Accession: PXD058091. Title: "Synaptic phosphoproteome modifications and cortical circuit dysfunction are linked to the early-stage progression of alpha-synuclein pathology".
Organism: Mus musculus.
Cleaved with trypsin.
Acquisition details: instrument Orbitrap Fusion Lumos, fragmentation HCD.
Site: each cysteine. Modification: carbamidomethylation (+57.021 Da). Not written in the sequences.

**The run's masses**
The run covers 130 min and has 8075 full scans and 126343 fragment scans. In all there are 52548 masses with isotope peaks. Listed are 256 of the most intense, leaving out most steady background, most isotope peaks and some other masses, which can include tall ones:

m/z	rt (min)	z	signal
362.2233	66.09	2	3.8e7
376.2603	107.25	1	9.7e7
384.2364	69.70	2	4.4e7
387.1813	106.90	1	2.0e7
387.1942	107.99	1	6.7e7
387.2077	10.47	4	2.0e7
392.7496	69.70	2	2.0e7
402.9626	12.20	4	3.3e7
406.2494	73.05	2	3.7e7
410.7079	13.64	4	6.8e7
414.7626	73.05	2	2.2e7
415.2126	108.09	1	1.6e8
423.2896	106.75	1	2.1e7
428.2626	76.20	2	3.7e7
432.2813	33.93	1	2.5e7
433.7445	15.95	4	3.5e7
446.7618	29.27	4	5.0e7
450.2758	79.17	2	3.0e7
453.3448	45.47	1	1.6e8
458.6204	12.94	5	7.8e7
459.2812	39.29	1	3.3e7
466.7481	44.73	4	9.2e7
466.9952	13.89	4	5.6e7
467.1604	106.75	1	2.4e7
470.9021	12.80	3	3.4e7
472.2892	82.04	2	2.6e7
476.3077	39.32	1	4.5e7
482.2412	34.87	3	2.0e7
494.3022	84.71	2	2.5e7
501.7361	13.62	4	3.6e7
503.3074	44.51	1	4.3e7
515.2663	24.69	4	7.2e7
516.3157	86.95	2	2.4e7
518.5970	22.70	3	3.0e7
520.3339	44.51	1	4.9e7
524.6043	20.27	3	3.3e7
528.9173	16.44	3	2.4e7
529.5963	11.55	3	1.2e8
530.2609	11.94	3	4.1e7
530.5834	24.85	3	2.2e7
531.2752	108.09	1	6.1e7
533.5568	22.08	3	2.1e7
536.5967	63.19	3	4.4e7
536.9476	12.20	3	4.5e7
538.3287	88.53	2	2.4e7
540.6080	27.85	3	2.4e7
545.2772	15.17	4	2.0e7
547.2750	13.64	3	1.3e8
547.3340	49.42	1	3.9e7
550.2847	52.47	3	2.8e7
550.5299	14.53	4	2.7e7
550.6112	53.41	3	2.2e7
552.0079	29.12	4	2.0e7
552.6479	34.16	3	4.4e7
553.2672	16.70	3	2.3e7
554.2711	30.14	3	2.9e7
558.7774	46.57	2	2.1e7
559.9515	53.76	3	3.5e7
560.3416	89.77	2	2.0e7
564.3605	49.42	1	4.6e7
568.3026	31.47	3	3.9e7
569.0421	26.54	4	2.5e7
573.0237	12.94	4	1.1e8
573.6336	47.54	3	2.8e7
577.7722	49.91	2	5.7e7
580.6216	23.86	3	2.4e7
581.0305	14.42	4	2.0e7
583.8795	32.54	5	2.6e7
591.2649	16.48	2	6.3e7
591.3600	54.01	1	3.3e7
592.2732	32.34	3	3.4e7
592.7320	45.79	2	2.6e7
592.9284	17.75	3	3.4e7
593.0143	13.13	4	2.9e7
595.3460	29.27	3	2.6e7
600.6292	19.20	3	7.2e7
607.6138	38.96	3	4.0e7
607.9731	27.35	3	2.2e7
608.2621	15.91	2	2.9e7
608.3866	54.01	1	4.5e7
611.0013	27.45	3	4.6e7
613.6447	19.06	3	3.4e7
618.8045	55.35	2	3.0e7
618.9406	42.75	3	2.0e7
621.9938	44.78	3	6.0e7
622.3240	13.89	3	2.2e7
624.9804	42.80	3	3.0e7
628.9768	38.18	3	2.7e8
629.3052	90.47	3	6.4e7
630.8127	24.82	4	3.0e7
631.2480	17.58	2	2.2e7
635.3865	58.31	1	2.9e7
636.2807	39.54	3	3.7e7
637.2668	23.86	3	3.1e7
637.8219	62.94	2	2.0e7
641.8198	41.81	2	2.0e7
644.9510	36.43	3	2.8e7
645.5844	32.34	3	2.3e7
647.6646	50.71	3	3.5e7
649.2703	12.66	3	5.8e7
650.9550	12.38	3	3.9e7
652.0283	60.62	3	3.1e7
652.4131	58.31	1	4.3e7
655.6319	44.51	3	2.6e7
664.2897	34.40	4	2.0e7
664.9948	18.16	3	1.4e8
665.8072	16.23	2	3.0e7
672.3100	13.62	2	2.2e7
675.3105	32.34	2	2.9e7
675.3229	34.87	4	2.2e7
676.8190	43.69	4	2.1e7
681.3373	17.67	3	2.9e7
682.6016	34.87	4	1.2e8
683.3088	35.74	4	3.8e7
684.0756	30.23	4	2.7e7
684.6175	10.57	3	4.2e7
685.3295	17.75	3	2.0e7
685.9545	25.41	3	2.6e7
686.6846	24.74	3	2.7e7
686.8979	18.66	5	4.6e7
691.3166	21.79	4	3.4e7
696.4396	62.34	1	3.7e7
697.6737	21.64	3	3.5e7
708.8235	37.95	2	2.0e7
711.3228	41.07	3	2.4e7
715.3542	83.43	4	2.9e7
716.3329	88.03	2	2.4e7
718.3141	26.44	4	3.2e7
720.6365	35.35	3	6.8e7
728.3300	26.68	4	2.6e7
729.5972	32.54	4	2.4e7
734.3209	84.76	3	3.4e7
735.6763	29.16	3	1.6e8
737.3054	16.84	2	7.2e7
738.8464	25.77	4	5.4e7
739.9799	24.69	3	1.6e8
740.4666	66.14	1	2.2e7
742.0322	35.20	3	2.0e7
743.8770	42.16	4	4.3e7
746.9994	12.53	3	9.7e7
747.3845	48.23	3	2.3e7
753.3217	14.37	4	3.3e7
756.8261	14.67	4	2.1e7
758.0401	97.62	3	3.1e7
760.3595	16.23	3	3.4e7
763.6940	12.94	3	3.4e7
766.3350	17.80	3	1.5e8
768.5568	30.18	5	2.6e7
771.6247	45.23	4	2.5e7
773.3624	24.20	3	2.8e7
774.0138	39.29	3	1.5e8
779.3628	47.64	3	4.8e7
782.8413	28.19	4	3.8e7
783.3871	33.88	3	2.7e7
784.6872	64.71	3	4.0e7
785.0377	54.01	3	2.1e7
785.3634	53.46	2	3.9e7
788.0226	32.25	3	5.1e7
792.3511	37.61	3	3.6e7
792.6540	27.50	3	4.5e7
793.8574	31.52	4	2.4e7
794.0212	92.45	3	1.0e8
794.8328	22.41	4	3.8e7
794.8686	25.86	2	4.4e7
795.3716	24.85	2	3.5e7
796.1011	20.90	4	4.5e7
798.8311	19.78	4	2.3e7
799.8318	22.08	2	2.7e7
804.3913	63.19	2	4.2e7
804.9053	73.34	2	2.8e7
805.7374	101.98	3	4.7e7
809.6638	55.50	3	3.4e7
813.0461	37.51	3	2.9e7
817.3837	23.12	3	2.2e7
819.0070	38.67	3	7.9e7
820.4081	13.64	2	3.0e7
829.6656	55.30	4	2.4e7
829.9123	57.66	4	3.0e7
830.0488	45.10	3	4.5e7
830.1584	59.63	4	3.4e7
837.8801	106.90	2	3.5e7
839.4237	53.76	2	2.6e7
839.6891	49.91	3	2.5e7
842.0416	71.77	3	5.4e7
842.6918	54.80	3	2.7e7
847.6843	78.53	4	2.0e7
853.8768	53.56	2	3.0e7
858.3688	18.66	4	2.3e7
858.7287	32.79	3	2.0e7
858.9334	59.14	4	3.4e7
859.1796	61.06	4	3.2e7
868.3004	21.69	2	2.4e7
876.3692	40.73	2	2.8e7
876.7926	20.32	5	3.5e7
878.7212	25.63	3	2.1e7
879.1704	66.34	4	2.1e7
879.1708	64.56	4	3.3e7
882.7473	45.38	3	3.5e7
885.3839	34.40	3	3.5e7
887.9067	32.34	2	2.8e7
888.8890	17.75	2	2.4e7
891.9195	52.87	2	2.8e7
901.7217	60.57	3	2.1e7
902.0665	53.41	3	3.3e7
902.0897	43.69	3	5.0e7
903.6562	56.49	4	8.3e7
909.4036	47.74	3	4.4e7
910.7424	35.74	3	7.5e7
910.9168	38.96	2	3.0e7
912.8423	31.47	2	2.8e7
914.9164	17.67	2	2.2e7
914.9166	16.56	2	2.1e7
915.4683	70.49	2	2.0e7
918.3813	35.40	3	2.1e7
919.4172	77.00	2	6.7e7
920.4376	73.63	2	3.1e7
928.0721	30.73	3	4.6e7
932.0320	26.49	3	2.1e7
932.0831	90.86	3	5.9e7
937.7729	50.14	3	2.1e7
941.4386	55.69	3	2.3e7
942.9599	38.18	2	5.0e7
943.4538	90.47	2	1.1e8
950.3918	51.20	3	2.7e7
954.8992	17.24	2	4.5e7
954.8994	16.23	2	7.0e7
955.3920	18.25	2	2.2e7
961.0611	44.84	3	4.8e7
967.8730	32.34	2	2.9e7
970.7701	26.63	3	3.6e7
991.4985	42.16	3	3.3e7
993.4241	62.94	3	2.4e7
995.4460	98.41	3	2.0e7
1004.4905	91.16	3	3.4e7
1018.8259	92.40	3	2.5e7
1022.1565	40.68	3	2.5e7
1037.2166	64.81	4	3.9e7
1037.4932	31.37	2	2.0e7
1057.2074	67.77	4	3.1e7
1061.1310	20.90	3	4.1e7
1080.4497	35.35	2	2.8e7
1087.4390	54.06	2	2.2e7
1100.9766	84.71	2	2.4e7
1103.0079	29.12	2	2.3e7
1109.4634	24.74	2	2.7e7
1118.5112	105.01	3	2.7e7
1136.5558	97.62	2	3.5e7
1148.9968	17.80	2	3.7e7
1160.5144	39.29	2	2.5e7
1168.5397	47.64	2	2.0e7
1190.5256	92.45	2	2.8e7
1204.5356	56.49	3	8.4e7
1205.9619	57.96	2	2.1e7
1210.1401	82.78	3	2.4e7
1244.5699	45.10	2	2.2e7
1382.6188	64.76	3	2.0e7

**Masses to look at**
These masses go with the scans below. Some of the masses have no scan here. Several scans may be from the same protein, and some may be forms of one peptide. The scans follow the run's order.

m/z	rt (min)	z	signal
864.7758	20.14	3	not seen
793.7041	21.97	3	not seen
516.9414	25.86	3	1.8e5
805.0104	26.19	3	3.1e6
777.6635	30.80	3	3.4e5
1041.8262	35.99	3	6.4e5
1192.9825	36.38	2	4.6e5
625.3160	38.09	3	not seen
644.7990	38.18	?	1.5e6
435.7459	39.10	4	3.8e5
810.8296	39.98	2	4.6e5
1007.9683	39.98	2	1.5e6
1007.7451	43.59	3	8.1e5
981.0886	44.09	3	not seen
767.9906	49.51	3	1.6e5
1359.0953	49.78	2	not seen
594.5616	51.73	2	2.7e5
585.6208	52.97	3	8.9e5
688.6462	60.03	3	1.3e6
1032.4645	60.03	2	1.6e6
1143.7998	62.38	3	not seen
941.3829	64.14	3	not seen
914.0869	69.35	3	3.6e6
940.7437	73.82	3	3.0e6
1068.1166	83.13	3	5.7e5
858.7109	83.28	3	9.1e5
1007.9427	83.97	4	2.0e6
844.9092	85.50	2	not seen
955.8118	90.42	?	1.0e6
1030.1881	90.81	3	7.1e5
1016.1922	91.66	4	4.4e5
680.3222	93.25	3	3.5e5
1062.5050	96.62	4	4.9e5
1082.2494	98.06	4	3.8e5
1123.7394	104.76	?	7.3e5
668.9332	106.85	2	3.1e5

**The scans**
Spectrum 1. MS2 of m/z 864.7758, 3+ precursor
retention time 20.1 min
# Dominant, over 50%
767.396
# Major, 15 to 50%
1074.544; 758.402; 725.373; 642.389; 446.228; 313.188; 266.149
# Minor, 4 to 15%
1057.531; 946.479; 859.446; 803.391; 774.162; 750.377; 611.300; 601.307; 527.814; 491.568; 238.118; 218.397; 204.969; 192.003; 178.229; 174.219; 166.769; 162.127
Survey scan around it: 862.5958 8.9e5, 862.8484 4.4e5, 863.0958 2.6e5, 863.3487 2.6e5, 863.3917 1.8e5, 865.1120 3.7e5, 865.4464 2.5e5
Annotated peaks: 446.228 (y_4), 758.402 (y_7), 859.446 (y_8), 946.479 (y_9), 1074.544 (y_10), 803.391 (y_15²⁺), 642.389 (b_5), 1057.531 (y_10-NH3), 313.188 (b_5-NH3²⁺)
Top candidate: KKEQKPFTPAS(+79.97)PVQSTPSKPSDK - fair, 70% / KKEQKPFT(+79.97)PASPVQSTPSKPSDK - speculative, 20%

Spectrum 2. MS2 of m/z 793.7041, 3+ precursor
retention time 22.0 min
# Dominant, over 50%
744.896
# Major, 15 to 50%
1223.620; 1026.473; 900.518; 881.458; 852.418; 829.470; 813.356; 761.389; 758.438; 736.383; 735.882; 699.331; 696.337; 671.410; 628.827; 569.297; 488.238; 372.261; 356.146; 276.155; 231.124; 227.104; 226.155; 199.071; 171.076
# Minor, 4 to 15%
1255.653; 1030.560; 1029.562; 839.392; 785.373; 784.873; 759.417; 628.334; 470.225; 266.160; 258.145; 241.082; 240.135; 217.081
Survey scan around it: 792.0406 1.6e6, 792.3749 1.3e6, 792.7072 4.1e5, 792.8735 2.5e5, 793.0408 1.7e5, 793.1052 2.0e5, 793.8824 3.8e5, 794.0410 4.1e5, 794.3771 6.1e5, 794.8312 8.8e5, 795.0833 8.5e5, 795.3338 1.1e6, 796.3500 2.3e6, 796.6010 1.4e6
Annotated peaks: 372.261 (y_3), 671.410 (y_6), 758.438 (y_7), 829.470 (y_8), 900.518 (y_9), 1029.562 (y_10), 1255.653 (y_12), 628.334 (y_12²⁺), 1026.473 (b_10-H3PO4), 240.135 (int. VAS-H2O), 258.145 (int. VAS), 356.146 (int. EPE), 1030.560 (y_10 13C)
Top candidate: SS(+79.97)PKEEVASEPEEAASPTTPKK - tentative, 50% / S(+79.97)SPKEEVASEPEEAASPTTPKK - speculative, 20% / SSPKEEVAS(+79.97)EPEEAASPTTPKK - speculative, 15%

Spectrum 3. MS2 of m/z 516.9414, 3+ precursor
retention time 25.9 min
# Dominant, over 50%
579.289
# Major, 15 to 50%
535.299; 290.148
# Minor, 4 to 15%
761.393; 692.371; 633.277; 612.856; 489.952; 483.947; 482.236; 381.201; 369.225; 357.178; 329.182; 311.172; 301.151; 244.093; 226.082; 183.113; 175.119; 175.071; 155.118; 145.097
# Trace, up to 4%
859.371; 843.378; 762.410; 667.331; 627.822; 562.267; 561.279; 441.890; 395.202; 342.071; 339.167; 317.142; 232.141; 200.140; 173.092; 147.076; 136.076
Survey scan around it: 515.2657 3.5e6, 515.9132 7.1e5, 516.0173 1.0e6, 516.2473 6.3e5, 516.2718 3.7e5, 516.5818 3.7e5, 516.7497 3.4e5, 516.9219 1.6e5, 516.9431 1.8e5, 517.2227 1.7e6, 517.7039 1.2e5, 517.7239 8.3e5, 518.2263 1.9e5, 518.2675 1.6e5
Annotated peaks: nothing assigned
Top candidate: unknown

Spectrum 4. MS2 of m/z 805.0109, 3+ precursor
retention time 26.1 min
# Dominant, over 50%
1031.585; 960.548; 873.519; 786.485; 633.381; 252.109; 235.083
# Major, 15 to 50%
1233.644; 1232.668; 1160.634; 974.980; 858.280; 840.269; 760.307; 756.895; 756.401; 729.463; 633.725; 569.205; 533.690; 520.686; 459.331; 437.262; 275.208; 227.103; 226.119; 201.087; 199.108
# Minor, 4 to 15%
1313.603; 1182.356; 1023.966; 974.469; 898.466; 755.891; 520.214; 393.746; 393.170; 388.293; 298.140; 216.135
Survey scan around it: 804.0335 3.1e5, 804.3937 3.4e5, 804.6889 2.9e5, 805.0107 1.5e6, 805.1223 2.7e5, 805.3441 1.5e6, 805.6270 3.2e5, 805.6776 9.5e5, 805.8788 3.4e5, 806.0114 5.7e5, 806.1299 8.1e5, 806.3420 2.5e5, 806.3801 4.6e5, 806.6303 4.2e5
Annotated peaks: 275.208 (y_2), 388.293 (y_3), 459.331 (y_4), 729.463 (y_8), 786.485 (y_9), 393.746 (y_9²⁺), 873.519 (y_10), 437.262 (y_10²⁺), 960.548 (y_11), 1031.585 (y_12), 1160.634 (y_13), 252.109 (b_2), 1182.356 (b_10), 235.083 (b_2-NH3), 858.280 (b_8-H3PO4), 199.108 (int. PE-CO), 201.087 (int. EA), 227.103 (int. PE), 298.140 (int. PEA)
Top candidate: NHPGS(+79.97)DTS(+79.97)PEAEASSGGGGVALKK - tentative, 60% / NHPGSDT(+79.97)S(+79.97)PEAEASSGGGGVALKK - speculative, 30% / NHPGS(+79.97)DT(+79.97)SPEAEASSGGGGVALKK - speculative, 10%

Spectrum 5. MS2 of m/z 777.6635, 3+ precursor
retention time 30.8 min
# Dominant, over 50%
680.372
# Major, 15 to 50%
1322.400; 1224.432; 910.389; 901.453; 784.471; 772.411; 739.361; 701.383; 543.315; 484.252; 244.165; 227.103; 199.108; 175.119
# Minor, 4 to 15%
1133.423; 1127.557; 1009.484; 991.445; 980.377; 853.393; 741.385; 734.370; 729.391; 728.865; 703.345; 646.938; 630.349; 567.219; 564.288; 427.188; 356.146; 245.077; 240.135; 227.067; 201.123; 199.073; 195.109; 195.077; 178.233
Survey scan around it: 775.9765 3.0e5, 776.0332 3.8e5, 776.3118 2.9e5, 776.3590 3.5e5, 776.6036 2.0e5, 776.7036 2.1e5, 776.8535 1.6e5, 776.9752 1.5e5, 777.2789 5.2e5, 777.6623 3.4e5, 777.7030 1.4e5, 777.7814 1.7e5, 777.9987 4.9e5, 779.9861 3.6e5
Annotated peaks: 244.165 (y_2), 543.315 (y_5), 630.349 (y_6), 701.383 (y_7), 772.411 (y_8), 901.453 (y_9), 1127.557 (y_11), 564.288 (y_11²⁺), 739.361 (b_7-H3PO4), 356.146 (int. EPE)
Top candidate: SS(+79.97)PKEEVAS(+79.97)EPEEAASPTTPK - tentative, 60% / S(+79.97)SPKEEVAS(+79.97)EPEEAASPTTPK - speculative, 25%

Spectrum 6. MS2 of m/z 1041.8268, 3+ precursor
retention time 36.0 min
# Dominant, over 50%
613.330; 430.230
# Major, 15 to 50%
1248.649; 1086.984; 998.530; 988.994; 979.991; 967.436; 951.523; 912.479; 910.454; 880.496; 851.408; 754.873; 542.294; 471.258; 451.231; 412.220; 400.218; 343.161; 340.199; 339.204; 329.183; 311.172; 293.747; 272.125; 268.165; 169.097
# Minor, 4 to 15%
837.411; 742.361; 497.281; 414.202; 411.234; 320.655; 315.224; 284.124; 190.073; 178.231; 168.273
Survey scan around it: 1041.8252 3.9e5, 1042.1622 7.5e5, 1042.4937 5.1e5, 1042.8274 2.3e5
Annotated peaks: 430.230 (y_4), 1086.984 (y_21²⁺), 329.183 (b_3), 400.218 (b_4), 471.258 (b_5), 542.294 (b_6), 613.330 (b_7), 880.496 (b_10), 951.523 (b_11), 979.991 (b_21²⁺), 412.220 (y_4-H2O), 311.172 (b_3-H2O), 169.097 (int. AP), 268.165 (int. PAV), 272.125 (int. AEA), 284.124 (int. PGE), 339.204 (int. APAV), 343.161 (int. AEAA), 451.231 (int. PGPAQ)
Top candidate: KAEAAAAPAVAPGPAQPGHVS(+79.97)PTPATTS(+79.97)PGEK - tentative, 50% / KAEAAAAPAVAPGPAQPGHVSPT(+79.97)PATTS(+79.97)PGEK - speculative, 20% / KAEAAAAPAVAPGPAQPGHVS(+79.97)PT(+79.97)PATTSPGEK - speculative, 5%

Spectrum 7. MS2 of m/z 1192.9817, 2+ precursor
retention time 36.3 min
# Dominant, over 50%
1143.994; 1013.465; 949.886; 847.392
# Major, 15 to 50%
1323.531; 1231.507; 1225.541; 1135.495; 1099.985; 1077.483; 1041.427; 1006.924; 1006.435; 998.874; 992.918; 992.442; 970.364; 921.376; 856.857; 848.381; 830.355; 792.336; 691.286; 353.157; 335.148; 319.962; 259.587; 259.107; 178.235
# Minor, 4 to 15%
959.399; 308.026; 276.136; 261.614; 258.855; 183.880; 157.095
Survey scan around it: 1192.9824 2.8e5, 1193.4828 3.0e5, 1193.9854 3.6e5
Annotated peaks: 276.136 (y_2), 353.157 (b_3), 691.286 (b_6), 847.392 (b_7), 1323.531 (b_11), 970.364 (b_16²⁺), 998.874 (b_17²⁺), 335.148 (b_3-H2O), 1013.465 (b_9-H3PO4), 1225.541 (b_11-H3PO4), 792.336 (b_14-H3PO4²⁺), 856.857 (b_15-H3PO4²⁺), 921.376 (b_16-H3PO4²⁺), 949.886 (b_17-H3PO4²⁺), 1006.435 (b_18-H3PO4²⁺), 1143.994 (precursor-H3PO4²⁺)
Top candidate: SQHSNHRPS(+79.97)PDQDDEEGIWA - firm, 99%

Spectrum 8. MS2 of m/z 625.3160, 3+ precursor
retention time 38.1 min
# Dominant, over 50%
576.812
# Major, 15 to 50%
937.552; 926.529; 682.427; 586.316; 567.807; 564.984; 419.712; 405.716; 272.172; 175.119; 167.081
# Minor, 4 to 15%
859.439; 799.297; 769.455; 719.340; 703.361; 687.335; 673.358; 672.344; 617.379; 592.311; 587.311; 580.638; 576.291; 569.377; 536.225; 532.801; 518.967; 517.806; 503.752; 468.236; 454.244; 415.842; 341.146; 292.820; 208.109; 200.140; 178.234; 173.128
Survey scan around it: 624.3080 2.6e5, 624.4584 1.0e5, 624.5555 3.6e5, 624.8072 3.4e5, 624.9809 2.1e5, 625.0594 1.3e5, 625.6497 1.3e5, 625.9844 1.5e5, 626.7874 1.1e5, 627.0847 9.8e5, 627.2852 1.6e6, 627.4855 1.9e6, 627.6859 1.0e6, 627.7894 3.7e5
Annotated peaks: 175.119 (y_1), 272.172 (y_2), 682.427 (y_6), 769.455 (y_7), 937.552 (y_9), 517.806 (y_10²⁺), 672.344 (b_7), 419.712 (b_9-H3PO4²⁺), 468.236 (b_10-H3PO4²⁺), 503.752 (b_11-H3PO4²⁺)
Top candidate: RKGSDGAS(+79.97)PPASPSIIPR as its M+1 isotope - good, 90%

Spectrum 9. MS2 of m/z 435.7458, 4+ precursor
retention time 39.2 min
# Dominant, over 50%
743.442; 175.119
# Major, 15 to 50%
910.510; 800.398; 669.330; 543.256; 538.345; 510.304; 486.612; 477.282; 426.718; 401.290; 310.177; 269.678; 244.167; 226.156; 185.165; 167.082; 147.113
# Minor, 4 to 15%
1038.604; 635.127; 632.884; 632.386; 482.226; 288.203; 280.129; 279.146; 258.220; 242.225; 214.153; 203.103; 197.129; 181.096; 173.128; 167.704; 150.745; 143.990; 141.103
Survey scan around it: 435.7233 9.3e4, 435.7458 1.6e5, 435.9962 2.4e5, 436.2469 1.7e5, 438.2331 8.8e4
Annotated peaks: 175.119 (y_1), 288.203 (y_2), 401.290 (y_3), 538.345 (y_4), 269.678 (y_4²⁺), 910.510 (y_8), 1038.604 (y_9), 632.386 (y_11²⁺), 185.165 (a_2), 632.884 (y_11²⁺ 13C)
Top candidate: LVS(+79.97)PPKKADSVHLIR - firm, 99%

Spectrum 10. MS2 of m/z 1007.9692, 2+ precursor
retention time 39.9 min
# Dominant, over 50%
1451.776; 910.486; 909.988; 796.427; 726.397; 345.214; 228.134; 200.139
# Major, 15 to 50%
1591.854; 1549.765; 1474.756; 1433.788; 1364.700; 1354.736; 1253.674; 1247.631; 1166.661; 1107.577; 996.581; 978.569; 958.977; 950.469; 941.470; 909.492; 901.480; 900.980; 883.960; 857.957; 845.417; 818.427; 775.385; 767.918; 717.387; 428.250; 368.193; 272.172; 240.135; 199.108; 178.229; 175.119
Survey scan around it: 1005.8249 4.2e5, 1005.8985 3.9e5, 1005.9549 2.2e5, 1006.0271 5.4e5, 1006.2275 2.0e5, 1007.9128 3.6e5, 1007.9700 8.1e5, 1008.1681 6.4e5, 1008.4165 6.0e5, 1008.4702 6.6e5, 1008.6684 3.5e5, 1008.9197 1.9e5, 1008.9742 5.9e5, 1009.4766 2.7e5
Annotated peaks: 345.214 (y_3), 1549.765 (y_14), 775.385 (y_14²⁺), 228.134 (b_2), 428.250 (y_4-H3PO4), 978.569 (y_9-H3PO4), 1166.661 (y_11-H3PO4), 1253.674 (y_12-H3PO4), 1354.736 (y_13-H3PO4), 1451.776 (y_14-H3PO4), 726.397 (y_14-H3PO4²⁺), 845.417 (y_16-H3PO4²⁺), 368.193 (b_4-H3PO4), 200.139 (a_2), 958.977 (precursor-H3PO4²⁺), 199.108 (int. PT)
Top candidate: NLGT(+79.97)PTSSTPRPSIT(+79.97)PTK - fair, 70% / NLGT(+79.97)PTSST(+79.97)PRPSITPTK - speculative, 10% / NLGT(+79.97)PTSSTPRPS(+79.97)ITPTK - speculative, 5%

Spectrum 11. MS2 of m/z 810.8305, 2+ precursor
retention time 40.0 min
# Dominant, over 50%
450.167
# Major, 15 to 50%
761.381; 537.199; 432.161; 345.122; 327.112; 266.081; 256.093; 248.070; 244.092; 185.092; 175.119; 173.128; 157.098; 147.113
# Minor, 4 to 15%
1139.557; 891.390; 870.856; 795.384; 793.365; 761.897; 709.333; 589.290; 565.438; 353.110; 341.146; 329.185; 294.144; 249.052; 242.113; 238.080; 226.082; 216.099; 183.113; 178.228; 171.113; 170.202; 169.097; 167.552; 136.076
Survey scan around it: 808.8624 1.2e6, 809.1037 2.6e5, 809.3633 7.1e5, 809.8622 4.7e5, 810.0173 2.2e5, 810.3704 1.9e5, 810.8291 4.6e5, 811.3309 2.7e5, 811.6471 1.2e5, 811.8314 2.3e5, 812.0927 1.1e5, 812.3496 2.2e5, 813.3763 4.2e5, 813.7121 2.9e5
Annotated peaks: 266.081 (y_2), 353.110 (y_3), 450.167 (y_4), 537.199 (y_5), 329.185 (b_3), 248.070 (y_2-H2O), 183.113 (b_2-H2O), 173.128 (a_2), 327.112 (int. PSC-H2O), 345.122 (int. PSC)
Top candidate: LSQSSLES(+79.97)ATSPSCS - speculative, 35% / LSQSS(+79.97)LESATSPSCS - speculative, 20% / LSQS(+79.97)SLESATSPSCS - speculative, 10% / LSQSSLESAT(+79.97)SPSCS - speculative, 5%

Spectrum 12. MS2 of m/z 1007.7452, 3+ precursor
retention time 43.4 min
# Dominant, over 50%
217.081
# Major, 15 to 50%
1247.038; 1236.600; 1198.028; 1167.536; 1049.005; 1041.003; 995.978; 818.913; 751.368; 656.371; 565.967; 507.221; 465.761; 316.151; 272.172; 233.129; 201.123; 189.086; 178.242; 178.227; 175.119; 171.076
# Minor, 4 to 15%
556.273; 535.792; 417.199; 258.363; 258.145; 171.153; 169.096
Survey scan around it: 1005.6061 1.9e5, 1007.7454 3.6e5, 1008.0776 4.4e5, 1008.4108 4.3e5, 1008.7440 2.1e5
Annotated peaks: nothing assigned
Top candidate: unidentified

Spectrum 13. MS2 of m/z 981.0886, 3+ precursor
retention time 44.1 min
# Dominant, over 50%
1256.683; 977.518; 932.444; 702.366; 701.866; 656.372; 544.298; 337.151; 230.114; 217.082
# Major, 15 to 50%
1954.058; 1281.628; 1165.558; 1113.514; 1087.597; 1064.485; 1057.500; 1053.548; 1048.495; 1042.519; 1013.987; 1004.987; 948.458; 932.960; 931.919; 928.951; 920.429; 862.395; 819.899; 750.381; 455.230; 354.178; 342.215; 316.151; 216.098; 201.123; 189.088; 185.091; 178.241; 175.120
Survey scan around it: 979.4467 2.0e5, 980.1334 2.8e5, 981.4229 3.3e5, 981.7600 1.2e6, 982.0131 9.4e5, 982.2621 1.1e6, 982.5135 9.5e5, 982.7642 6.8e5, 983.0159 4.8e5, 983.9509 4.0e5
Annotated peaks: nothing assigned
Top candidate: unknown

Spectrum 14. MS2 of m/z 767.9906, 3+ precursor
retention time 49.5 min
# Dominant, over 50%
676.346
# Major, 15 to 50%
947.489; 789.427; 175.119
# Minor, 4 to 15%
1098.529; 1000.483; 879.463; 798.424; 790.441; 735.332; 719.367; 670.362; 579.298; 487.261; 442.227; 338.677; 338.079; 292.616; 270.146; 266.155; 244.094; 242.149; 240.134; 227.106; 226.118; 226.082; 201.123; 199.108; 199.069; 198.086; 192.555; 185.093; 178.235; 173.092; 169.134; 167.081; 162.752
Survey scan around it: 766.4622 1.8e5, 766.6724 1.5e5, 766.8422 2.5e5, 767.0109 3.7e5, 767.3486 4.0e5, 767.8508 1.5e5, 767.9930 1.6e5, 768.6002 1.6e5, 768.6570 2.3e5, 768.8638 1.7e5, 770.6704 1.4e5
Annotated peaks: 175.119 (y_1), 579.298 (y_5), 676.346 (y_6), 338.677 (y_6²⁺), 789.427 (y_7), 947.489 (y_9), 242.149 (b_2), 735.332 (precursor-H3PO4³⁺), 173.092 (int. TA), 199.108 (int. PT), 244.094 (int. QD)
Top candidate: LQDDADTDNT(+79.97)GESALPTMTAR - tentative, 55% / LQDDADT(+79.97)DNTGESALPTMTAR - speculative, 30%

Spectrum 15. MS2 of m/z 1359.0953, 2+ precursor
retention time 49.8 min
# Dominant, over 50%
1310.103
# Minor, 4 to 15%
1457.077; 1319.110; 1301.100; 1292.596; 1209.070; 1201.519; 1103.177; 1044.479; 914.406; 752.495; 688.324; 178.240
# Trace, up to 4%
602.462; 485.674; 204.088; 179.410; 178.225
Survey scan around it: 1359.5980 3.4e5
Annotated peaks: 688.324 (b_6), 1201.519 (b_11), 1044.479 (y_20-H3PO4²⁺), 1209.070 (y_23-H3PO4²⁺), 1310.103 (precursor-H3PO4²⁺)
Top candidate: SDISERPSVDDVES(+79.97)ETGSTGALETR - speculative, 25% / SDISERPS(+79.97)VDDVESETGSTGALETR - speculative, 15% / SDISERPSVDDVESETGS(+79.97)TGALETR - speculative, 5%

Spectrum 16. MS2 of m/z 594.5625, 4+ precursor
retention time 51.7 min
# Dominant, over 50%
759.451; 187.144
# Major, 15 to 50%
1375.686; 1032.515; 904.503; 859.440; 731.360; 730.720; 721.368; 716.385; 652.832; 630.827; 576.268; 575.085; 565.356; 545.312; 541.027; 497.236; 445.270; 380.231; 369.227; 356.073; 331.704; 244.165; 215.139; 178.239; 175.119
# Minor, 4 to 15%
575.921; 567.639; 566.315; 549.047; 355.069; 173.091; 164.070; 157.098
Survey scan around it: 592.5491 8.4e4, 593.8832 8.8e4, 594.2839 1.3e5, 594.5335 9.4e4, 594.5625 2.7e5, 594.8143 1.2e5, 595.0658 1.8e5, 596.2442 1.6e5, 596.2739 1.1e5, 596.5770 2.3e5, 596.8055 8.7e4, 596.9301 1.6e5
Annotated peaks: 175.119 (y_1), 369.227 (y_3), 565.356 (y_5), 331.704 (y_6²⁺), 759.451 (y_7), 380.231 (y_7²⁺), 1032.515 (y_18²⁺), 541.027 (y_19⁴⁺), 215.139 (b_2), 187.144 (a_2)
Top candidate: TLPSSSCLVAYKKT(+79.97)PPPVPPR - speculative, 20% / TLPSSS(+79.97)CLVAYKKTPPPVPPR - speculative, 20% / TLPS(+79.97)SSCLVAYKKTPPPVPPR - speculative, 15% / TLPSS(+79.97)SCLVAYKKTPPPVPPR - speculative, 15%

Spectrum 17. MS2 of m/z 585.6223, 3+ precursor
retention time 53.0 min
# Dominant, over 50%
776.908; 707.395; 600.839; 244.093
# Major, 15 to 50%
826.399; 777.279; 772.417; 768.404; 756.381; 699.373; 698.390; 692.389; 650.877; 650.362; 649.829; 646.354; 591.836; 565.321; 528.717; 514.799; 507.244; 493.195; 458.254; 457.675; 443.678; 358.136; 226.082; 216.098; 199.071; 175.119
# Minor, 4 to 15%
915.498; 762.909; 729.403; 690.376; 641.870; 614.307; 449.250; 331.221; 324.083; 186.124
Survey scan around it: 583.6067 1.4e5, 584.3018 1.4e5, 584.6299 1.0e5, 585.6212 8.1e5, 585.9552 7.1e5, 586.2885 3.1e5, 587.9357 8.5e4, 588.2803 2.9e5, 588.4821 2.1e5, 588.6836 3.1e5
Annotated peaks: 175.119 (y_1), 331.221 (y_2), 507.244 (y_8²⁺), 614.307 (y_10²⁺), 649.829 (y_11²⁺), 756.381 (y_13²⁺), 244.093 (b_2), 358.136 (b_3), 729.403 (y_6-H3PO4), 915.498 (y_8-H3PO4), 458.254 (y_8-H3PO4²⁺), 514.799 (y_9-H3PO4²⁺), 565.321 (y_10-H3PO4²⁺), 600.839 (y_11-H3PO4²⁺), 707.395 (y_13-H3PO4²⁺), 226.082 (b_2-H2O), 216.098 (a_2)
Top candidate: NENVATLSVSS(+79.97)LERR - tentative, 40% / NENVATLSVS(+79.97)SLERR - speculative, 30% / NENVATLS(+79.97)VSSLERR - speculative, 25%

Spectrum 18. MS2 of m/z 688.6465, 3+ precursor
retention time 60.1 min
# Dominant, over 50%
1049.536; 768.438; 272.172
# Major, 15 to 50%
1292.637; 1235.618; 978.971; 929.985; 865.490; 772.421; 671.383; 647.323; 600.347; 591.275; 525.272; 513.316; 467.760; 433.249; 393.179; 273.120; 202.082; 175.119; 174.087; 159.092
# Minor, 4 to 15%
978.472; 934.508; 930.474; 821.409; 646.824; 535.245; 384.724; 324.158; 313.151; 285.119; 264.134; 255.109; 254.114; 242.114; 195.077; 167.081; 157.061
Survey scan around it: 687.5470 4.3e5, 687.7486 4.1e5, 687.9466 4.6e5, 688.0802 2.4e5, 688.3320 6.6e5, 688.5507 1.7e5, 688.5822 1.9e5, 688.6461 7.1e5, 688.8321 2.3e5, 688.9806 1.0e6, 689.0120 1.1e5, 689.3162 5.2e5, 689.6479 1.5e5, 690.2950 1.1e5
Annotated peaks: 175.119 (y_1), 513.316 (y_4), 600.347 (y_5), 671.383 (y_6), 768.438 (y_7), 384.724 (y_7²⁺), 865.490 (y_8), 433.249 (y_8²⁺), 202.082 (b_2), 273.120 (b_3), 934.508 (y_9-H3PO4), 467.760 (y_9-H3PO4²⁺), 1049.536 (y_10-H3PO4), 525.272 (y_10-H3PO4²⁺), 1235.618 (y_11-H3PO4), 1292.637 (y_12-H3PO4), 646.824 (y_12-H3PO4²⁺), 255.109 (b_3-H2O), 174.087 (a_2), 159.092 (W immonium)
Top candidate: NSAGGTSVGWDS(+79.97)PPASPLQR - firm, 99%

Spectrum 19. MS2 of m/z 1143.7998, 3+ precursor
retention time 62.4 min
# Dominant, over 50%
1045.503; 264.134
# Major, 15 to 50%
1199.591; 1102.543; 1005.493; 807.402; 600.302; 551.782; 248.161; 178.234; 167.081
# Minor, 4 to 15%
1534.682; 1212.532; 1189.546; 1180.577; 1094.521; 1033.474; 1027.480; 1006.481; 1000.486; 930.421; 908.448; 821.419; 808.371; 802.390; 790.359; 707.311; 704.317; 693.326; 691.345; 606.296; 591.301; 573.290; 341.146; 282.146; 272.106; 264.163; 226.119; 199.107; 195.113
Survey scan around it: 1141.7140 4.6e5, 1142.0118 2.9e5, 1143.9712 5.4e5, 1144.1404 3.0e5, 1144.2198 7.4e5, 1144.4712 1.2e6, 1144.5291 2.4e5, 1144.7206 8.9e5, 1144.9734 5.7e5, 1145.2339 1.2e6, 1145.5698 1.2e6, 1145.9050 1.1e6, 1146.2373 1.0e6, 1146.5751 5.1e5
Annotated peaks: 821.419 (y_8), 908.448 (y_9), 1005.493 (y_10), 1102.543 (y_11), 551.782 (y_11²⁺), 1199.591 (y_12), 600.302 (y_12²⁺), 591.301 (y_12-H2O²⁺), 691.345 (y_14-H3PO4²⁺), 264.134 (int. PPS-H2O), 282.146 (int. PPS)
Top candidate: AIQAGCS(+79.97)QEEDSVSLQS(+79.97)LS(+79.97)PPPSTGSLSNSR - speculative, 15% / AIQAGCS(+79.97)QEEDSVS(+79.97)LQSLS(+79.97)PPPSTGSLSNSR - speculative, 5% / AIQAGCS(+79.97)QEEDS(+79.97)VSLQSLS(+79.97)PPPSTGSLSNSR - speculative, 5% / AIQAGCSQEEDS(+79.97)VSLQS(+79.97)LS(+79.97)PPPSTGSLSNSR - speculative, 5%

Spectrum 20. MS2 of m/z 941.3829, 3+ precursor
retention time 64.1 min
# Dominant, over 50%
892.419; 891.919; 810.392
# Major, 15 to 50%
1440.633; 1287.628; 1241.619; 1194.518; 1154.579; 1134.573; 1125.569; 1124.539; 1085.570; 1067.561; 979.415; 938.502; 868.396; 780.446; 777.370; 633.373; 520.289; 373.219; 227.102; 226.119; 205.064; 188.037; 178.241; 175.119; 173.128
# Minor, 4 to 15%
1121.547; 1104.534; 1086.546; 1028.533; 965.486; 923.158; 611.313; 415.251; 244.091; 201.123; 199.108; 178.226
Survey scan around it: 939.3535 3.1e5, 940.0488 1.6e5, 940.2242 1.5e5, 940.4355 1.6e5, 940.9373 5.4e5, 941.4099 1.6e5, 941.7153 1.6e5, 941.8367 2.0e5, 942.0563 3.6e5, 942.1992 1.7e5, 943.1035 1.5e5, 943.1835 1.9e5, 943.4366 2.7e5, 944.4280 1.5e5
Annotated peaks: 175.119 (y_1), 373.219 (y_3), 520.289 (y_4), 633.373 (y_5), 780.446 (y_6), 938.502 (y_8), 1067.561 (y_9), 1154.579 (y_10), 1241.619 (y_11), 892.419 (y_17-H3PO4²⁺)
Top candidate: QGS(+79.97)RESTDGS(+79.97)TNSNSSEGTFIFPTR - speculative, 10% / QGSRES(+79.97)TDGS(+79.97)TNSNSSEGTFIFPTR - speculative, 10% / QGS(+79.97)RESTDGSTNS(+79.97)NSSEGTFIFPTR - speculative, 10% / QGSRES(+79.97)TDGSTNS(+79.97)NSSEGTFIFPTR - speculative, 10%

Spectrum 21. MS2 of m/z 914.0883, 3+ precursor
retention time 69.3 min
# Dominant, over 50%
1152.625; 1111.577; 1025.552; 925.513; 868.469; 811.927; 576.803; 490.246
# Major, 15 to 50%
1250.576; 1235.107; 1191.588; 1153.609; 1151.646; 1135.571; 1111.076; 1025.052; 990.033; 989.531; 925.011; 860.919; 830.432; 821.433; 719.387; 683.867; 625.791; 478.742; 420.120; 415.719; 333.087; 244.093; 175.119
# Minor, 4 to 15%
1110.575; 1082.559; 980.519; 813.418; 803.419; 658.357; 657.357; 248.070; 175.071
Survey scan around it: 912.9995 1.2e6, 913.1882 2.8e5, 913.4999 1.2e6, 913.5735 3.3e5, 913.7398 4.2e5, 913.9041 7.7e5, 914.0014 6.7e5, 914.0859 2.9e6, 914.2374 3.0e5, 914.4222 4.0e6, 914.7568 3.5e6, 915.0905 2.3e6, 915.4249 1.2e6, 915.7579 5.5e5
Annotated peaks: 175.119 (y_1), 490.246 (y_4), 830.432 (y_7), 415.719 (y_7²⁺), 1250.576 (y_11), 625.791 (y_11²⁺), 860.919 (y_16²⁺), 175.071 (b_2), 478.742 (y_9-H3PO4²⁺), 576.803 (y_11-H3PO4²⁺), 683.867 (y_13-H3PO4²⁺), 719.387 (y_14-H3PO4²⁺), 811.927 (y_16-H3PO4²⁺), 868.469 (y_17-H3PO4²⁺), 925.011 (y_18-H3PO4²⁺), 989.531 (y_19-H3PO4²⁺), 1025.052 (y_20-H3PO4²⁺), 1082.559 (y_21-H3PO4²⁺), 1111.076 (y_22-H3PO4²⁺), 244.093 (b_3-H2O), 248.070 (int. SC), 333.087 (int. CGD), 420.120 (int. SCGD), 925.513 (y_18-H3PO4²⁺ 13C), 990.033 (y_19-H3PO4²⁺ 13C), 1025.552 (y_20-H3PO4²⁺ 13C), 1111.577 (y_22-H3PO4²⁺ 13C)
Top candidate: SSSCGDAELLGQATLPVGS(+79.97)PSRPMSR - firm, 99%

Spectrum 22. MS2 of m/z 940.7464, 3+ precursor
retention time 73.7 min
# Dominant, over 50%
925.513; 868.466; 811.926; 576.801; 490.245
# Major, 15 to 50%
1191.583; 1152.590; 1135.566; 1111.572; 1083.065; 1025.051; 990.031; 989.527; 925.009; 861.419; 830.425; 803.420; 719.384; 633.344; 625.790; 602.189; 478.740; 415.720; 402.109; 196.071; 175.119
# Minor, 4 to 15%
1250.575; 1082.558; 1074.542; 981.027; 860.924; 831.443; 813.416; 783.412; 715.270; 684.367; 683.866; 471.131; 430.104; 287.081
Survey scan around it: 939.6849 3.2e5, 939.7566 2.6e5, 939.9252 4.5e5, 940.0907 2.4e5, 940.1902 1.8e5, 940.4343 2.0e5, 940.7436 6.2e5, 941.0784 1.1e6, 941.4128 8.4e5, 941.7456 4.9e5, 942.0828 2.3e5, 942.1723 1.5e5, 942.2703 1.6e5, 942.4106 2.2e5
Annotated peaks: 175.119 (y_1), 490.245 (y_4), 830.425 (y_7), 415.720 (y_7²⁺), 1250.575 (y_11), 625.790 (y_11²⁺), 860.924 (y_16²⁺), 478.740 (y_9-H3PO4²⁺), 1152.590 (y_11-H3PO4), 576.801 (y_11-H3PO4²⁺), 633.344 (y_12-H3PO4²⁺), 683.866 (y_13-H3PO4²⁺), 719.384 (y_14-H3PO4²⁺), 783.412 (y_15-H3PO4²⁺), 811.926 (y_16-H3PO4²⁺), 868.466 (y_17-H3PO4²⁺), 925.009 (y_18-H3PO4²⁺), 989.527 (y_19-H3PO4²⁺), 1025.051 (y_20-H3PO4²⁺), 1082.558 (y_21-H3PO4²⁺), 684.367 (y_13-H3PO4²⁺ 13C), 861.419 (y_16²⁺ 13C), 925.513 (y_18-H3PO4²⁺ 13C), 990.031 (y_19-H3PO4²⁺ 13C), 1083.065 (y_21-H3PO4²⁺ 13C)
Top candidate: SS(+79.97)SCGDAELLGQATLPVGS(+79.97)PSRPMSR - speculative, 35% / SSS(+79.97)CGDAELLGQATLPVGS(+79.97)PSRPMSR - speculative, 30% / S(+79.97)SSCGDAELLGQATLPVGS(+79.97)PSRPMSR - speculative, 30%

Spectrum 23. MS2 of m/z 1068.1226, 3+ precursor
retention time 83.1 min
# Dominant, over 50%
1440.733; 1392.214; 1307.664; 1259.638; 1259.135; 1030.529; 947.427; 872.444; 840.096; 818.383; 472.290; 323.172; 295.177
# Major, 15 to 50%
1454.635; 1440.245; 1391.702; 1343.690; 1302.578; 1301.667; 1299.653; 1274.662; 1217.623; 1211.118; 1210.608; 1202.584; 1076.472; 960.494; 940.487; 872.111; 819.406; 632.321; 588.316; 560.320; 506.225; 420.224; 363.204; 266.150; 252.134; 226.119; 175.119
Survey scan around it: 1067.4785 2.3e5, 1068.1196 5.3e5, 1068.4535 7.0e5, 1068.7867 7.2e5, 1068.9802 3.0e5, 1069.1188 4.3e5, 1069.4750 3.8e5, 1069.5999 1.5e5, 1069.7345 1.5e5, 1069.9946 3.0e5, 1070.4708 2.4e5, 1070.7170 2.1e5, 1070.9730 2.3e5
Annotated peaks: 175.119 (y_1), 472.290 (y_4), 632.321 (y_5), 818.383 (y_7), 947.427 (y_8), 1076.472 (y_9), 1302.578 (y_11)
Top candidate: ISSESFSSLSSDYLETS(+79.97)PEEEGECPLSR - speculative, 35% / ISSES(+79.97)FSSLSSDYLETSPEEEGECPLSR - speculative, 10% / ISS(+79.97)ESFSSLSSDYLETSPEEEGECPLSR - speculative, 10% / IS(+79.97)SESFSSLSSDYLETSPEEEGECPLSR - speculative, 10%

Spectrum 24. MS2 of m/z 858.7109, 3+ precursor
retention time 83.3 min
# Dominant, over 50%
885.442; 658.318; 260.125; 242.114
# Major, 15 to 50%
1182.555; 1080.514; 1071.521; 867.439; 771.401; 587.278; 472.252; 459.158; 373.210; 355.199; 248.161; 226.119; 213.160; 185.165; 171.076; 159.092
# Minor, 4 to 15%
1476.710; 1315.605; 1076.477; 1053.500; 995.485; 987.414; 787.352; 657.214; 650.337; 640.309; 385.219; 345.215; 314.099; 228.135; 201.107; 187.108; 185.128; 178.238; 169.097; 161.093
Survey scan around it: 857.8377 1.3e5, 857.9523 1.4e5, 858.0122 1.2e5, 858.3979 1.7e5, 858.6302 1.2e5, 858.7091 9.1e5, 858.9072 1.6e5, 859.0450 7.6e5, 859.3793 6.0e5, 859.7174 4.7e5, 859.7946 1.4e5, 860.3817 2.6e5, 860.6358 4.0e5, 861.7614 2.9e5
Annotated peaks: 248.161 (y_2), 385.219 (y_3), 472.252 (y_4), 587.278 (y_5), 658.318 (y_6), 771.401 (y_7), 885.442 (y_8), 1071.521 (y_9), 260.125 (b_3), 373.210 (b_4), 640.309 (y_6-H2O), 867.439 (y_8-H2O), 1182.555 (y_10-NH3), 171.076 (b_2-H2O), 242.114 (b_3-H2O), 355.199 (b_4-H2O), 161.093 (a_2), 345.215 (a_4), 185.128 (int. AL), 228.135 (int. NI), 159.092 (W immonium)
Top candidate: TSALLFS(+79.97)SDEEDQWNIADSHTK - tentative, 60% / TSALLFSS(+79.97)DEEDQWNIADSHTK - speculative, 30%

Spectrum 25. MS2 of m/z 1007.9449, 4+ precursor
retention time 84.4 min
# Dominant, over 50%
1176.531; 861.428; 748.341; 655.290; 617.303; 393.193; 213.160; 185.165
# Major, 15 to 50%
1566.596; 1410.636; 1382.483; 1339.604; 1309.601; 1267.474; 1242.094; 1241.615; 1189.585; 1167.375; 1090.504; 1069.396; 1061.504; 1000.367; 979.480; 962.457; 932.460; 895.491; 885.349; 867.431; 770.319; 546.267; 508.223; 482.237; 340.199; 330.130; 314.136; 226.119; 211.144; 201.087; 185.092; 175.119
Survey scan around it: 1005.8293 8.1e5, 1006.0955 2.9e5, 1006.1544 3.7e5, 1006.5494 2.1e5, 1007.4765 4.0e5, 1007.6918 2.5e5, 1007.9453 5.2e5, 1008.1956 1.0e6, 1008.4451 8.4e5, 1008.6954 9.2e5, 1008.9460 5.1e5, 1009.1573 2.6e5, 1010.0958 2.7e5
Annotated peaks: 175.119 (y_1), 393.193 (y_3), 508.223 (y_4), 655.290 (y_5), 770.319 (y_6), 885.349 (y_7), 1000.367 (y_8), 1167.375 (y_9), 213.160 (b_2), 1069.396 (y_9-H3PO4), 185.165 (a_2), 340.199 (int. PNK)
Top candidate: LVVPNKGYSSLDQS(+79.97)PDEKPLVALDTDS(+79.97)DDDFDMSR - speculative, 35% / LVVPNKGYS(+79.97)SLDQSPDEKPLVALDTDS(+79.97)DDDFDMSR - speculative, 20% / LVVPNKGYSS(+79.97)LDQSPDEKPLVALDTDS(+79.97)DDDFDMSR - speculative, 20% / LVVPNKGY(+79.97)SSLDQSPDEKPLVALDTDS(+79.97)DDDFDMSR - speculative, 5%

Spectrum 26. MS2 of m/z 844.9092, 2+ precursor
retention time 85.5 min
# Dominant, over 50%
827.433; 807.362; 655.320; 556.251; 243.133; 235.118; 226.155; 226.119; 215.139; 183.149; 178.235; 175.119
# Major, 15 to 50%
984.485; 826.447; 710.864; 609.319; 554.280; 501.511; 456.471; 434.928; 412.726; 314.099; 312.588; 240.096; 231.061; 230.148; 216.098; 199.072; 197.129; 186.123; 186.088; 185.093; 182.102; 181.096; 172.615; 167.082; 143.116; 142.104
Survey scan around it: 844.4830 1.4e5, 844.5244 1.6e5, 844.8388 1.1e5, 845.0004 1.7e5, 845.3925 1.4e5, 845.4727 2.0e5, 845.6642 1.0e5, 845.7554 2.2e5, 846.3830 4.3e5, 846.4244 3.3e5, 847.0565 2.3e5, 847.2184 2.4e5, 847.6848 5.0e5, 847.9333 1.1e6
Annotated peaks: nothing assigned
Top candidate: no peptide assigned

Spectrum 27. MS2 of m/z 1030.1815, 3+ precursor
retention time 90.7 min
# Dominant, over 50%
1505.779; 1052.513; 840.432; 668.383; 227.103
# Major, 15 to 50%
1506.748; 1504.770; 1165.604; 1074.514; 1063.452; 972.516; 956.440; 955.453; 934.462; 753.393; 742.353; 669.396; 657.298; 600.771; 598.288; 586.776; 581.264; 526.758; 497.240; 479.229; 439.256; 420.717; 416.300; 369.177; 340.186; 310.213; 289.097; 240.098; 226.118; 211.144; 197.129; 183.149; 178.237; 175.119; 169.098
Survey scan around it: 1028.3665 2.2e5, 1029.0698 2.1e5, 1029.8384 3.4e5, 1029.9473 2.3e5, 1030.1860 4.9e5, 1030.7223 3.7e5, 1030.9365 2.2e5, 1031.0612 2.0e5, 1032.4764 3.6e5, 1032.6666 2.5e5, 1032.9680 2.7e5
Annotated peaks: 175.119 (y_1), 211.144 (b_2), 753.393 (b_8), 840.432 (b_9), 1504.770 (b_15), 183.149 (a_2), 1505.779 (b_15 13C)
Top candidate: IPNANVSGSHRGSVQELS(+79.97)TIQIRCVER as its M+1 isotope - speculative, 20% / IPNANVSGSHRGS(+79.97)VQELSTIQIRCVER as its M+1 isotope - speculative, 10% / IPNANVSGS(+79.97)HRGSVQELSTIQIRCVER as its M+1 isotope - speculative, 10% / IPNANVSGSHRGSVQELST(+79.97)IQIRCVER as its M+1 isotope - speculative, 10%

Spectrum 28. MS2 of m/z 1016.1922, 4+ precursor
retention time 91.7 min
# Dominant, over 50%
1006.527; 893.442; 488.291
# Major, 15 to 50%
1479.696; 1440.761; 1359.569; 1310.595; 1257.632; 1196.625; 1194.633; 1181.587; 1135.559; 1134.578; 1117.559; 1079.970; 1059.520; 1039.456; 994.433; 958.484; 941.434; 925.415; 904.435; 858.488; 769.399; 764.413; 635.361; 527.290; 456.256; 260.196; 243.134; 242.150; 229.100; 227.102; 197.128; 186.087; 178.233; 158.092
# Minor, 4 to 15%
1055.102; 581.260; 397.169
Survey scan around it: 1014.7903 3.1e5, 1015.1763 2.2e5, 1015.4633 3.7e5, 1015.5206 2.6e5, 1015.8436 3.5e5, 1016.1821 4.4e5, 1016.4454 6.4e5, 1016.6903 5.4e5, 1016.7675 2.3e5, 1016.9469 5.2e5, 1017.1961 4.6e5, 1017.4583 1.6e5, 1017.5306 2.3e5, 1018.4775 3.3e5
Annotated peaks: 260.196 (y_2), 488.291 (y_4), 635.361 (y_5), 764.413 (y_6), 893.442 (y_7), 1006.527 (y_8), 1134.578 (y_9), 186.087 (b_2), 1117.559 (y_9-NH3), 1039.456 (y_17-NH3²⁺), 158.092 (a_2), 229.100 (int. PM), 242.150 (int. LQ), 243.134 (int. EL)
Top candidate: NASTS(+79.97)FQELEDKKELS(+79.97)EESEDEELQLEEFPMLK - speculative, 15% / NAS(+79.97)TSFQELEDKKELS(+79.97)EESEDEELQLEEFPMLK - speculative, 15% / NASTS(+79.97)FQELEDKKELSEES(+79.97)EDEELQLEEFPMLK - speculative, 10% / NAS(+79.97)TSFQELEDKKELSEES(+79.97)EDEELQLEEFPMLK - speculative, 10%

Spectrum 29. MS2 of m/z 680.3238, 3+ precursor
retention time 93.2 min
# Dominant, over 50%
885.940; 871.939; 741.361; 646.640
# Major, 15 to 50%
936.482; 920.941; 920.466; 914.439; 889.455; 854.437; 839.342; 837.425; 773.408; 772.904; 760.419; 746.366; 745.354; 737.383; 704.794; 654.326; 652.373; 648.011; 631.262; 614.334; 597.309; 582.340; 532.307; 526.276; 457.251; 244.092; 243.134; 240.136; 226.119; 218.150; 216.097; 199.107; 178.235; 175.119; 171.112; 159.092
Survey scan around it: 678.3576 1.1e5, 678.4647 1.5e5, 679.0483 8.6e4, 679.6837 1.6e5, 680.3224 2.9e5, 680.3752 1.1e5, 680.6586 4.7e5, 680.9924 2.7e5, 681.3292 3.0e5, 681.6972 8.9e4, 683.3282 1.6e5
Annotated peaks: 218.150 (y_2), 532.307 (y_5), 760.419 (y_7), 889.455 (y_8), 737.383 (y_12²⁺), 772.904 (y_13²⁺), 837.425 (y_14²⁺), 646.640 (y_16³⁺), 199.107 (b_2), 704.794 (b_11²⁺), 871.939 (y_15-H3PO4²⁺), 920.466 (y_16-H3PO4²⁺), 631.262 (b_10-H2O²⁺), 171.112 (a_2), 216.097 (int. SQ), 243.134 (int. LE), 159.092 (W immonium), 773.408 (y_13²⁺ 13C)
Top candidate: TPS(+79.97)EAERWLEEVSQVAK - firm, 98%

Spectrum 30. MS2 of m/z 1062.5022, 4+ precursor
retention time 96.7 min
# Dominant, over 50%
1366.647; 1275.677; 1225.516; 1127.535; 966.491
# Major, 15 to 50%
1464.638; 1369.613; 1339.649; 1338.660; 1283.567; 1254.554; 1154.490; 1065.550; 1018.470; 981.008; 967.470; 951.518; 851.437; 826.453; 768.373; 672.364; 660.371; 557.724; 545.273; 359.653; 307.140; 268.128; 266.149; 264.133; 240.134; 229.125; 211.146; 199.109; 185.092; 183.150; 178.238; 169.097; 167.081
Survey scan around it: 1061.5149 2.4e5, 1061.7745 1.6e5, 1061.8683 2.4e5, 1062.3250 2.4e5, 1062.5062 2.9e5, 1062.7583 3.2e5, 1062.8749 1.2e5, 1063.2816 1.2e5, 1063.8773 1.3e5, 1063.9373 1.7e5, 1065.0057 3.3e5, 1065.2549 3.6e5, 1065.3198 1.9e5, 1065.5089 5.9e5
Annotated peaks: 851.437 (y_7), 966.491 (y_8), 1065.550 (y_9), 1275.677 (y_11), 672.364 (b_6), 1154.490 (b_10), 1225.516 (b_11), 1464.638 (b_14), 1127.535 (b_11-H3PO4), 1366.647 (b_14-H3PO4), 1369.613 (b_27-H2O²⁺), 167.081 (int. PS-H2O), 169.097 (int. AP), 183.150 (int. PL-CO), 185.092 (int. PS), 211.146 (int. PL), 240.134 (int. AAP)
Top candidate: SLLRSDS(+79.97)DEAAPAAPSPPPSPLAPS(+79.97)PSTNPLVDVELESFK as its M+1 isotope - speculative, 10% / SLLRSDS(+79.97)DEAAPAAPSPPPS(+79.97)PLAPSPSTNPLVDVELESFK as its M+1 isotope - speculative, 10% / SLLRSDS(+79.97)DEAAPAAPS(+79.97)PPPSPLAPSPSTNPLVDVELESFK as its M+1 isotope - speculative, 10% / SLLRSDS(+79.97)DEAAPAAPS(+79.97)PPPSPLAPSPSTN(+0.98)PLVDVELESFK - speculative, 5%

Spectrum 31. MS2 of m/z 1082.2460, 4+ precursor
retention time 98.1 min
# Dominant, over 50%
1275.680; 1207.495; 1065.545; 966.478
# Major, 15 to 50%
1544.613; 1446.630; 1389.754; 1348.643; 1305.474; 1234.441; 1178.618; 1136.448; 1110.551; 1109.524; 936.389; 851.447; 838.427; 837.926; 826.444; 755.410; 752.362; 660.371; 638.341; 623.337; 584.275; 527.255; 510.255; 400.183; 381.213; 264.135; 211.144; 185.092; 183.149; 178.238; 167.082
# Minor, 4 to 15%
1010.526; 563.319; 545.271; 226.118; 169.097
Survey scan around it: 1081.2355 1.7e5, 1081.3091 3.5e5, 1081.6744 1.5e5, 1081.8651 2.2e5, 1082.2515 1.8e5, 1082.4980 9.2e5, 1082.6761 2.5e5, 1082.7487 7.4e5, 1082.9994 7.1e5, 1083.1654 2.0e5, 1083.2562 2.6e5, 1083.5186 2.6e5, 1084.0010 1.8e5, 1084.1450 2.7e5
Annotated peaks: 381.213 (y_3), 510.255 (y_4), 623.337 (y_5), 851.447 (y_7), 966.478 (y_8), 1065.545 (y_9), 1178.618 (y_10), 1275.680 (y_11), 638.341 (y_11²⁺), 837.926 (y_15²⁺), 1234.441 (b_10), 1305.474 (b_11), 1544.613 (b_14), 936.389 (b_8-H3PO4), 1136.448 (b_10-H3PO4), 1207.495 (b_11-H3PO4), 1446.630 (b_14-H3PO4), 167.082 (int. PS-H2O), 169.097 (int. AP), 183.149 (int. PL-CO), 185.092 (int. PS), 211.144 (int. PL), 400.183 (int. PSTN), 563.319 (int. PPSPLA), 838.427 (y_15²⁺ 13C)
Top candidate: S(+79.97)LLRS(+79.97)DSDEAAPAAPS(+79.97)PPPSPLAPSPSTNPLVDVELESFK - speculative, 10% / SLLRS(+79.97)DS(+79.97)DEAAPAAPSPPPSPLAPS(+79.97)PSTNPLVDVELESFK - speculative, 10% / SLLRS(+79.97)DS(+79.97)DEAAPAAPS(+79.97)PPPSPLAPSPSTNPLVDVELESFK - speculative, 10% / S(+79.97)LLRSDS(+79.97)DEAAPAAPS(+79.97)PPPSPLAPSPSTNPLVDVELESFK - speculative, 10%

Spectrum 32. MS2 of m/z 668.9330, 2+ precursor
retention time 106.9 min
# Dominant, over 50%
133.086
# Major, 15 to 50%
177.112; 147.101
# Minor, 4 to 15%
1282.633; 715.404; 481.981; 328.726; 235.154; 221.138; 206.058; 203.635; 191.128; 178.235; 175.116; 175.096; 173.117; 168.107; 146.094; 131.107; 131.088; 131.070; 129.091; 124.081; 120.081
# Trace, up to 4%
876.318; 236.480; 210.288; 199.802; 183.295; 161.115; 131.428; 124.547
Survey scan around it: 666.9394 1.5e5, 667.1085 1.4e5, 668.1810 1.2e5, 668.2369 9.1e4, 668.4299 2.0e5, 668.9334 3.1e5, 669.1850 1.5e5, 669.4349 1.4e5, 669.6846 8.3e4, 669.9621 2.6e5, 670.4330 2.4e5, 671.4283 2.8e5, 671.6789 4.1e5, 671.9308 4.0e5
Annotated peaks: nothing assigned
Top candidate: unassigned

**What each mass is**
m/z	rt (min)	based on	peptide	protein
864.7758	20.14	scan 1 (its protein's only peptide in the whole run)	KKEQKPFTPAS(+79.97)PVQSTPSKPSDK (site uncertain)	Cast (rests on one peptide)
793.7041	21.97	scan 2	SS(+79.97)PKEEVASEPEEAASPTTPKK (site uncertain)	Nop56
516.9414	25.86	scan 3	unlabelled	-
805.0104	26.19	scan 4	NHPGS(+79.97)DTS(+79.97)PEAEASSGGGGVALKK (site uncertain)	Slc7a8
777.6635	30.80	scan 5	SS(+79.97)PKEEVAS(+79.97)EPEEAASPTTPK (site uncertain)	Nop56
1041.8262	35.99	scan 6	KAEAAAAPAVAPGPAQPGHVS(+79.97)PTPATTS(+79.97)PGEK (uncertain)	Numbl, if the peptide is right
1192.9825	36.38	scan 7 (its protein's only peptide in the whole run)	SQHSNHRPS(+79.97)PDQDDEEGIWA	Erc2 (rests on one peptide)
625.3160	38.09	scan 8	RKGSDGAS(+79.97)PPASPSIIPR as its M+1 isotope	Map3k10
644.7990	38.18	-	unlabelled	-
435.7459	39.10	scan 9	LVS(+79.97)PPKKADSVHLIR	Jcad
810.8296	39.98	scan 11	LSQSSLES(+79.97)ATSPSCS (only a guess)	Rims3, if the peptide is right
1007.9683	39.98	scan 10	NLGT(+79.97)PTSSTPRPSIT(+79.97)PTK (site uncertain)	C2cd2l
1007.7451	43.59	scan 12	unlabelled	-
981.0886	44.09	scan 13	unlabelled	-
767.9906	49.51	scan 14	LQDDADTDNT(+79.97)GESALPTMTAR (site uncertain)	Kcnd2
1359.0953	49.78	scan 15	SDISERPSVDDVES(+79.97)ETGSTGALETR (only a guess)	C2cd2l, if the peptide is right
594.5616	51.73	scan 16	TLPSSSCLVAYKKT(+79.97)PPPVPPR (only a guess)	Dlgap4, if the peptide is right
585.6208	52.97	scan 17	NENVATLSVSS(+79.97)LERR (site uncertain)	Adgrb1
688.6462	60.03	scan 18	NSAGGTSVGWDS(+79.97)PPASPLQR	Snta1
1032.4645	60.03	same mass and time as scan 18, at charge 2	NSAGGTSVGWDS(+79.97)PPASPLQR	Snta1
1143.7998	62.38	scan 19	AIQAGCS(+79.97)QEEDSVSLQS(+79.97)LS(+79.97)PPPSTGSLSNSR (only a guess)	Dlgap4, if the peptide is right
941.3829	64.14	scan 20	QGS(+79.97)RESTDGS(+79.97)TNSNSSEGTFIFPTR (only a guess)	Rims3, if the peptide is right
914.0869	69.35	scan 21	SSSCGDAELLGQATLPVGS(+79.97)PSRPMSR	C2cd2l
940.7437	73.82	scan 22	SS(+79.97)SCGDAELLGQATLPVGS(+79.97)PSRPMSR (site uncertain)	C2cd2l
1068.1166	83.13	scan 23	ISSESFSSLSSDYLETS(+79.97)PEEEGECPLSR (only a guess)	Gucy1a2, if the peptide is right
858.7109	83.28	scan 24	TSALLFS(+79.97)SDEEDQWNIADSHTK (site uncertain)	Washc2
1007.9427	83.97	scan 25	LVVPNKGYSSLDQS(+79.97)PDEKPLVALDTDS(+79.97)DDDFDMSR (only a guess)	Fam219a, if the peptide is right
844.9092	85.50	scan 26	unlabelled	-
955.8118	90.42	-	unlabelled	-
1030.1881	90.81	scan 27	IPNANVSGSHRGSVQELS(+79.97)TIQIRCVER as its M+1 isotope (only a guess)	Kcnd2, if the peptide is right
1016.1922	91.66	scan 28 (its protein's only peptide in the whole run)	NASTS(+79.97)FQELEDKKELS(+79.97)EESEDEELQLEEFPMLK (only a guess)	Dnajc2, if the peptide is right (rests on one peptide)
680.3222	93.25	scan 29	TPS(+79.97)EAERWLEEVSQVAK	Numbl
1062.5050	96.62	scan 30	SLLRSDS(+79.97)DEAAPAAPSPPPSPLAPS(+79.97)PSTNPLVDVELESFK as its M+1 isotope (only a guess)	Map3k10, if the peptide is right
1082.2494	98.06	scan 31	S(+79.97)LLRS(+79.97)DSDEAAPAAPS(+79.97)PPPSPLAPSPSTNPLVDVELESFK (only a guess)	Map3k10, if the peptide is right
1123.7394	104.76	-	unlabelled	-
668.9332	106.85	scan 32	unlabelled	-

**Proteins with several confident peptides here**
- Scans 2 and 5: 2 peptides of Nucleolar protein 56 (Nop56, Q9D6Z1). These scans cover residues 528-549 of its 580 residues.
- Scans 10, 21 and 22: 2 peptides of Phospholipid transfer protein C2CD2L (C2cd2l, Q80X80). These scans cover residues 356-381 and 414-431 of its 706 residues. Scan 15 may belong here too.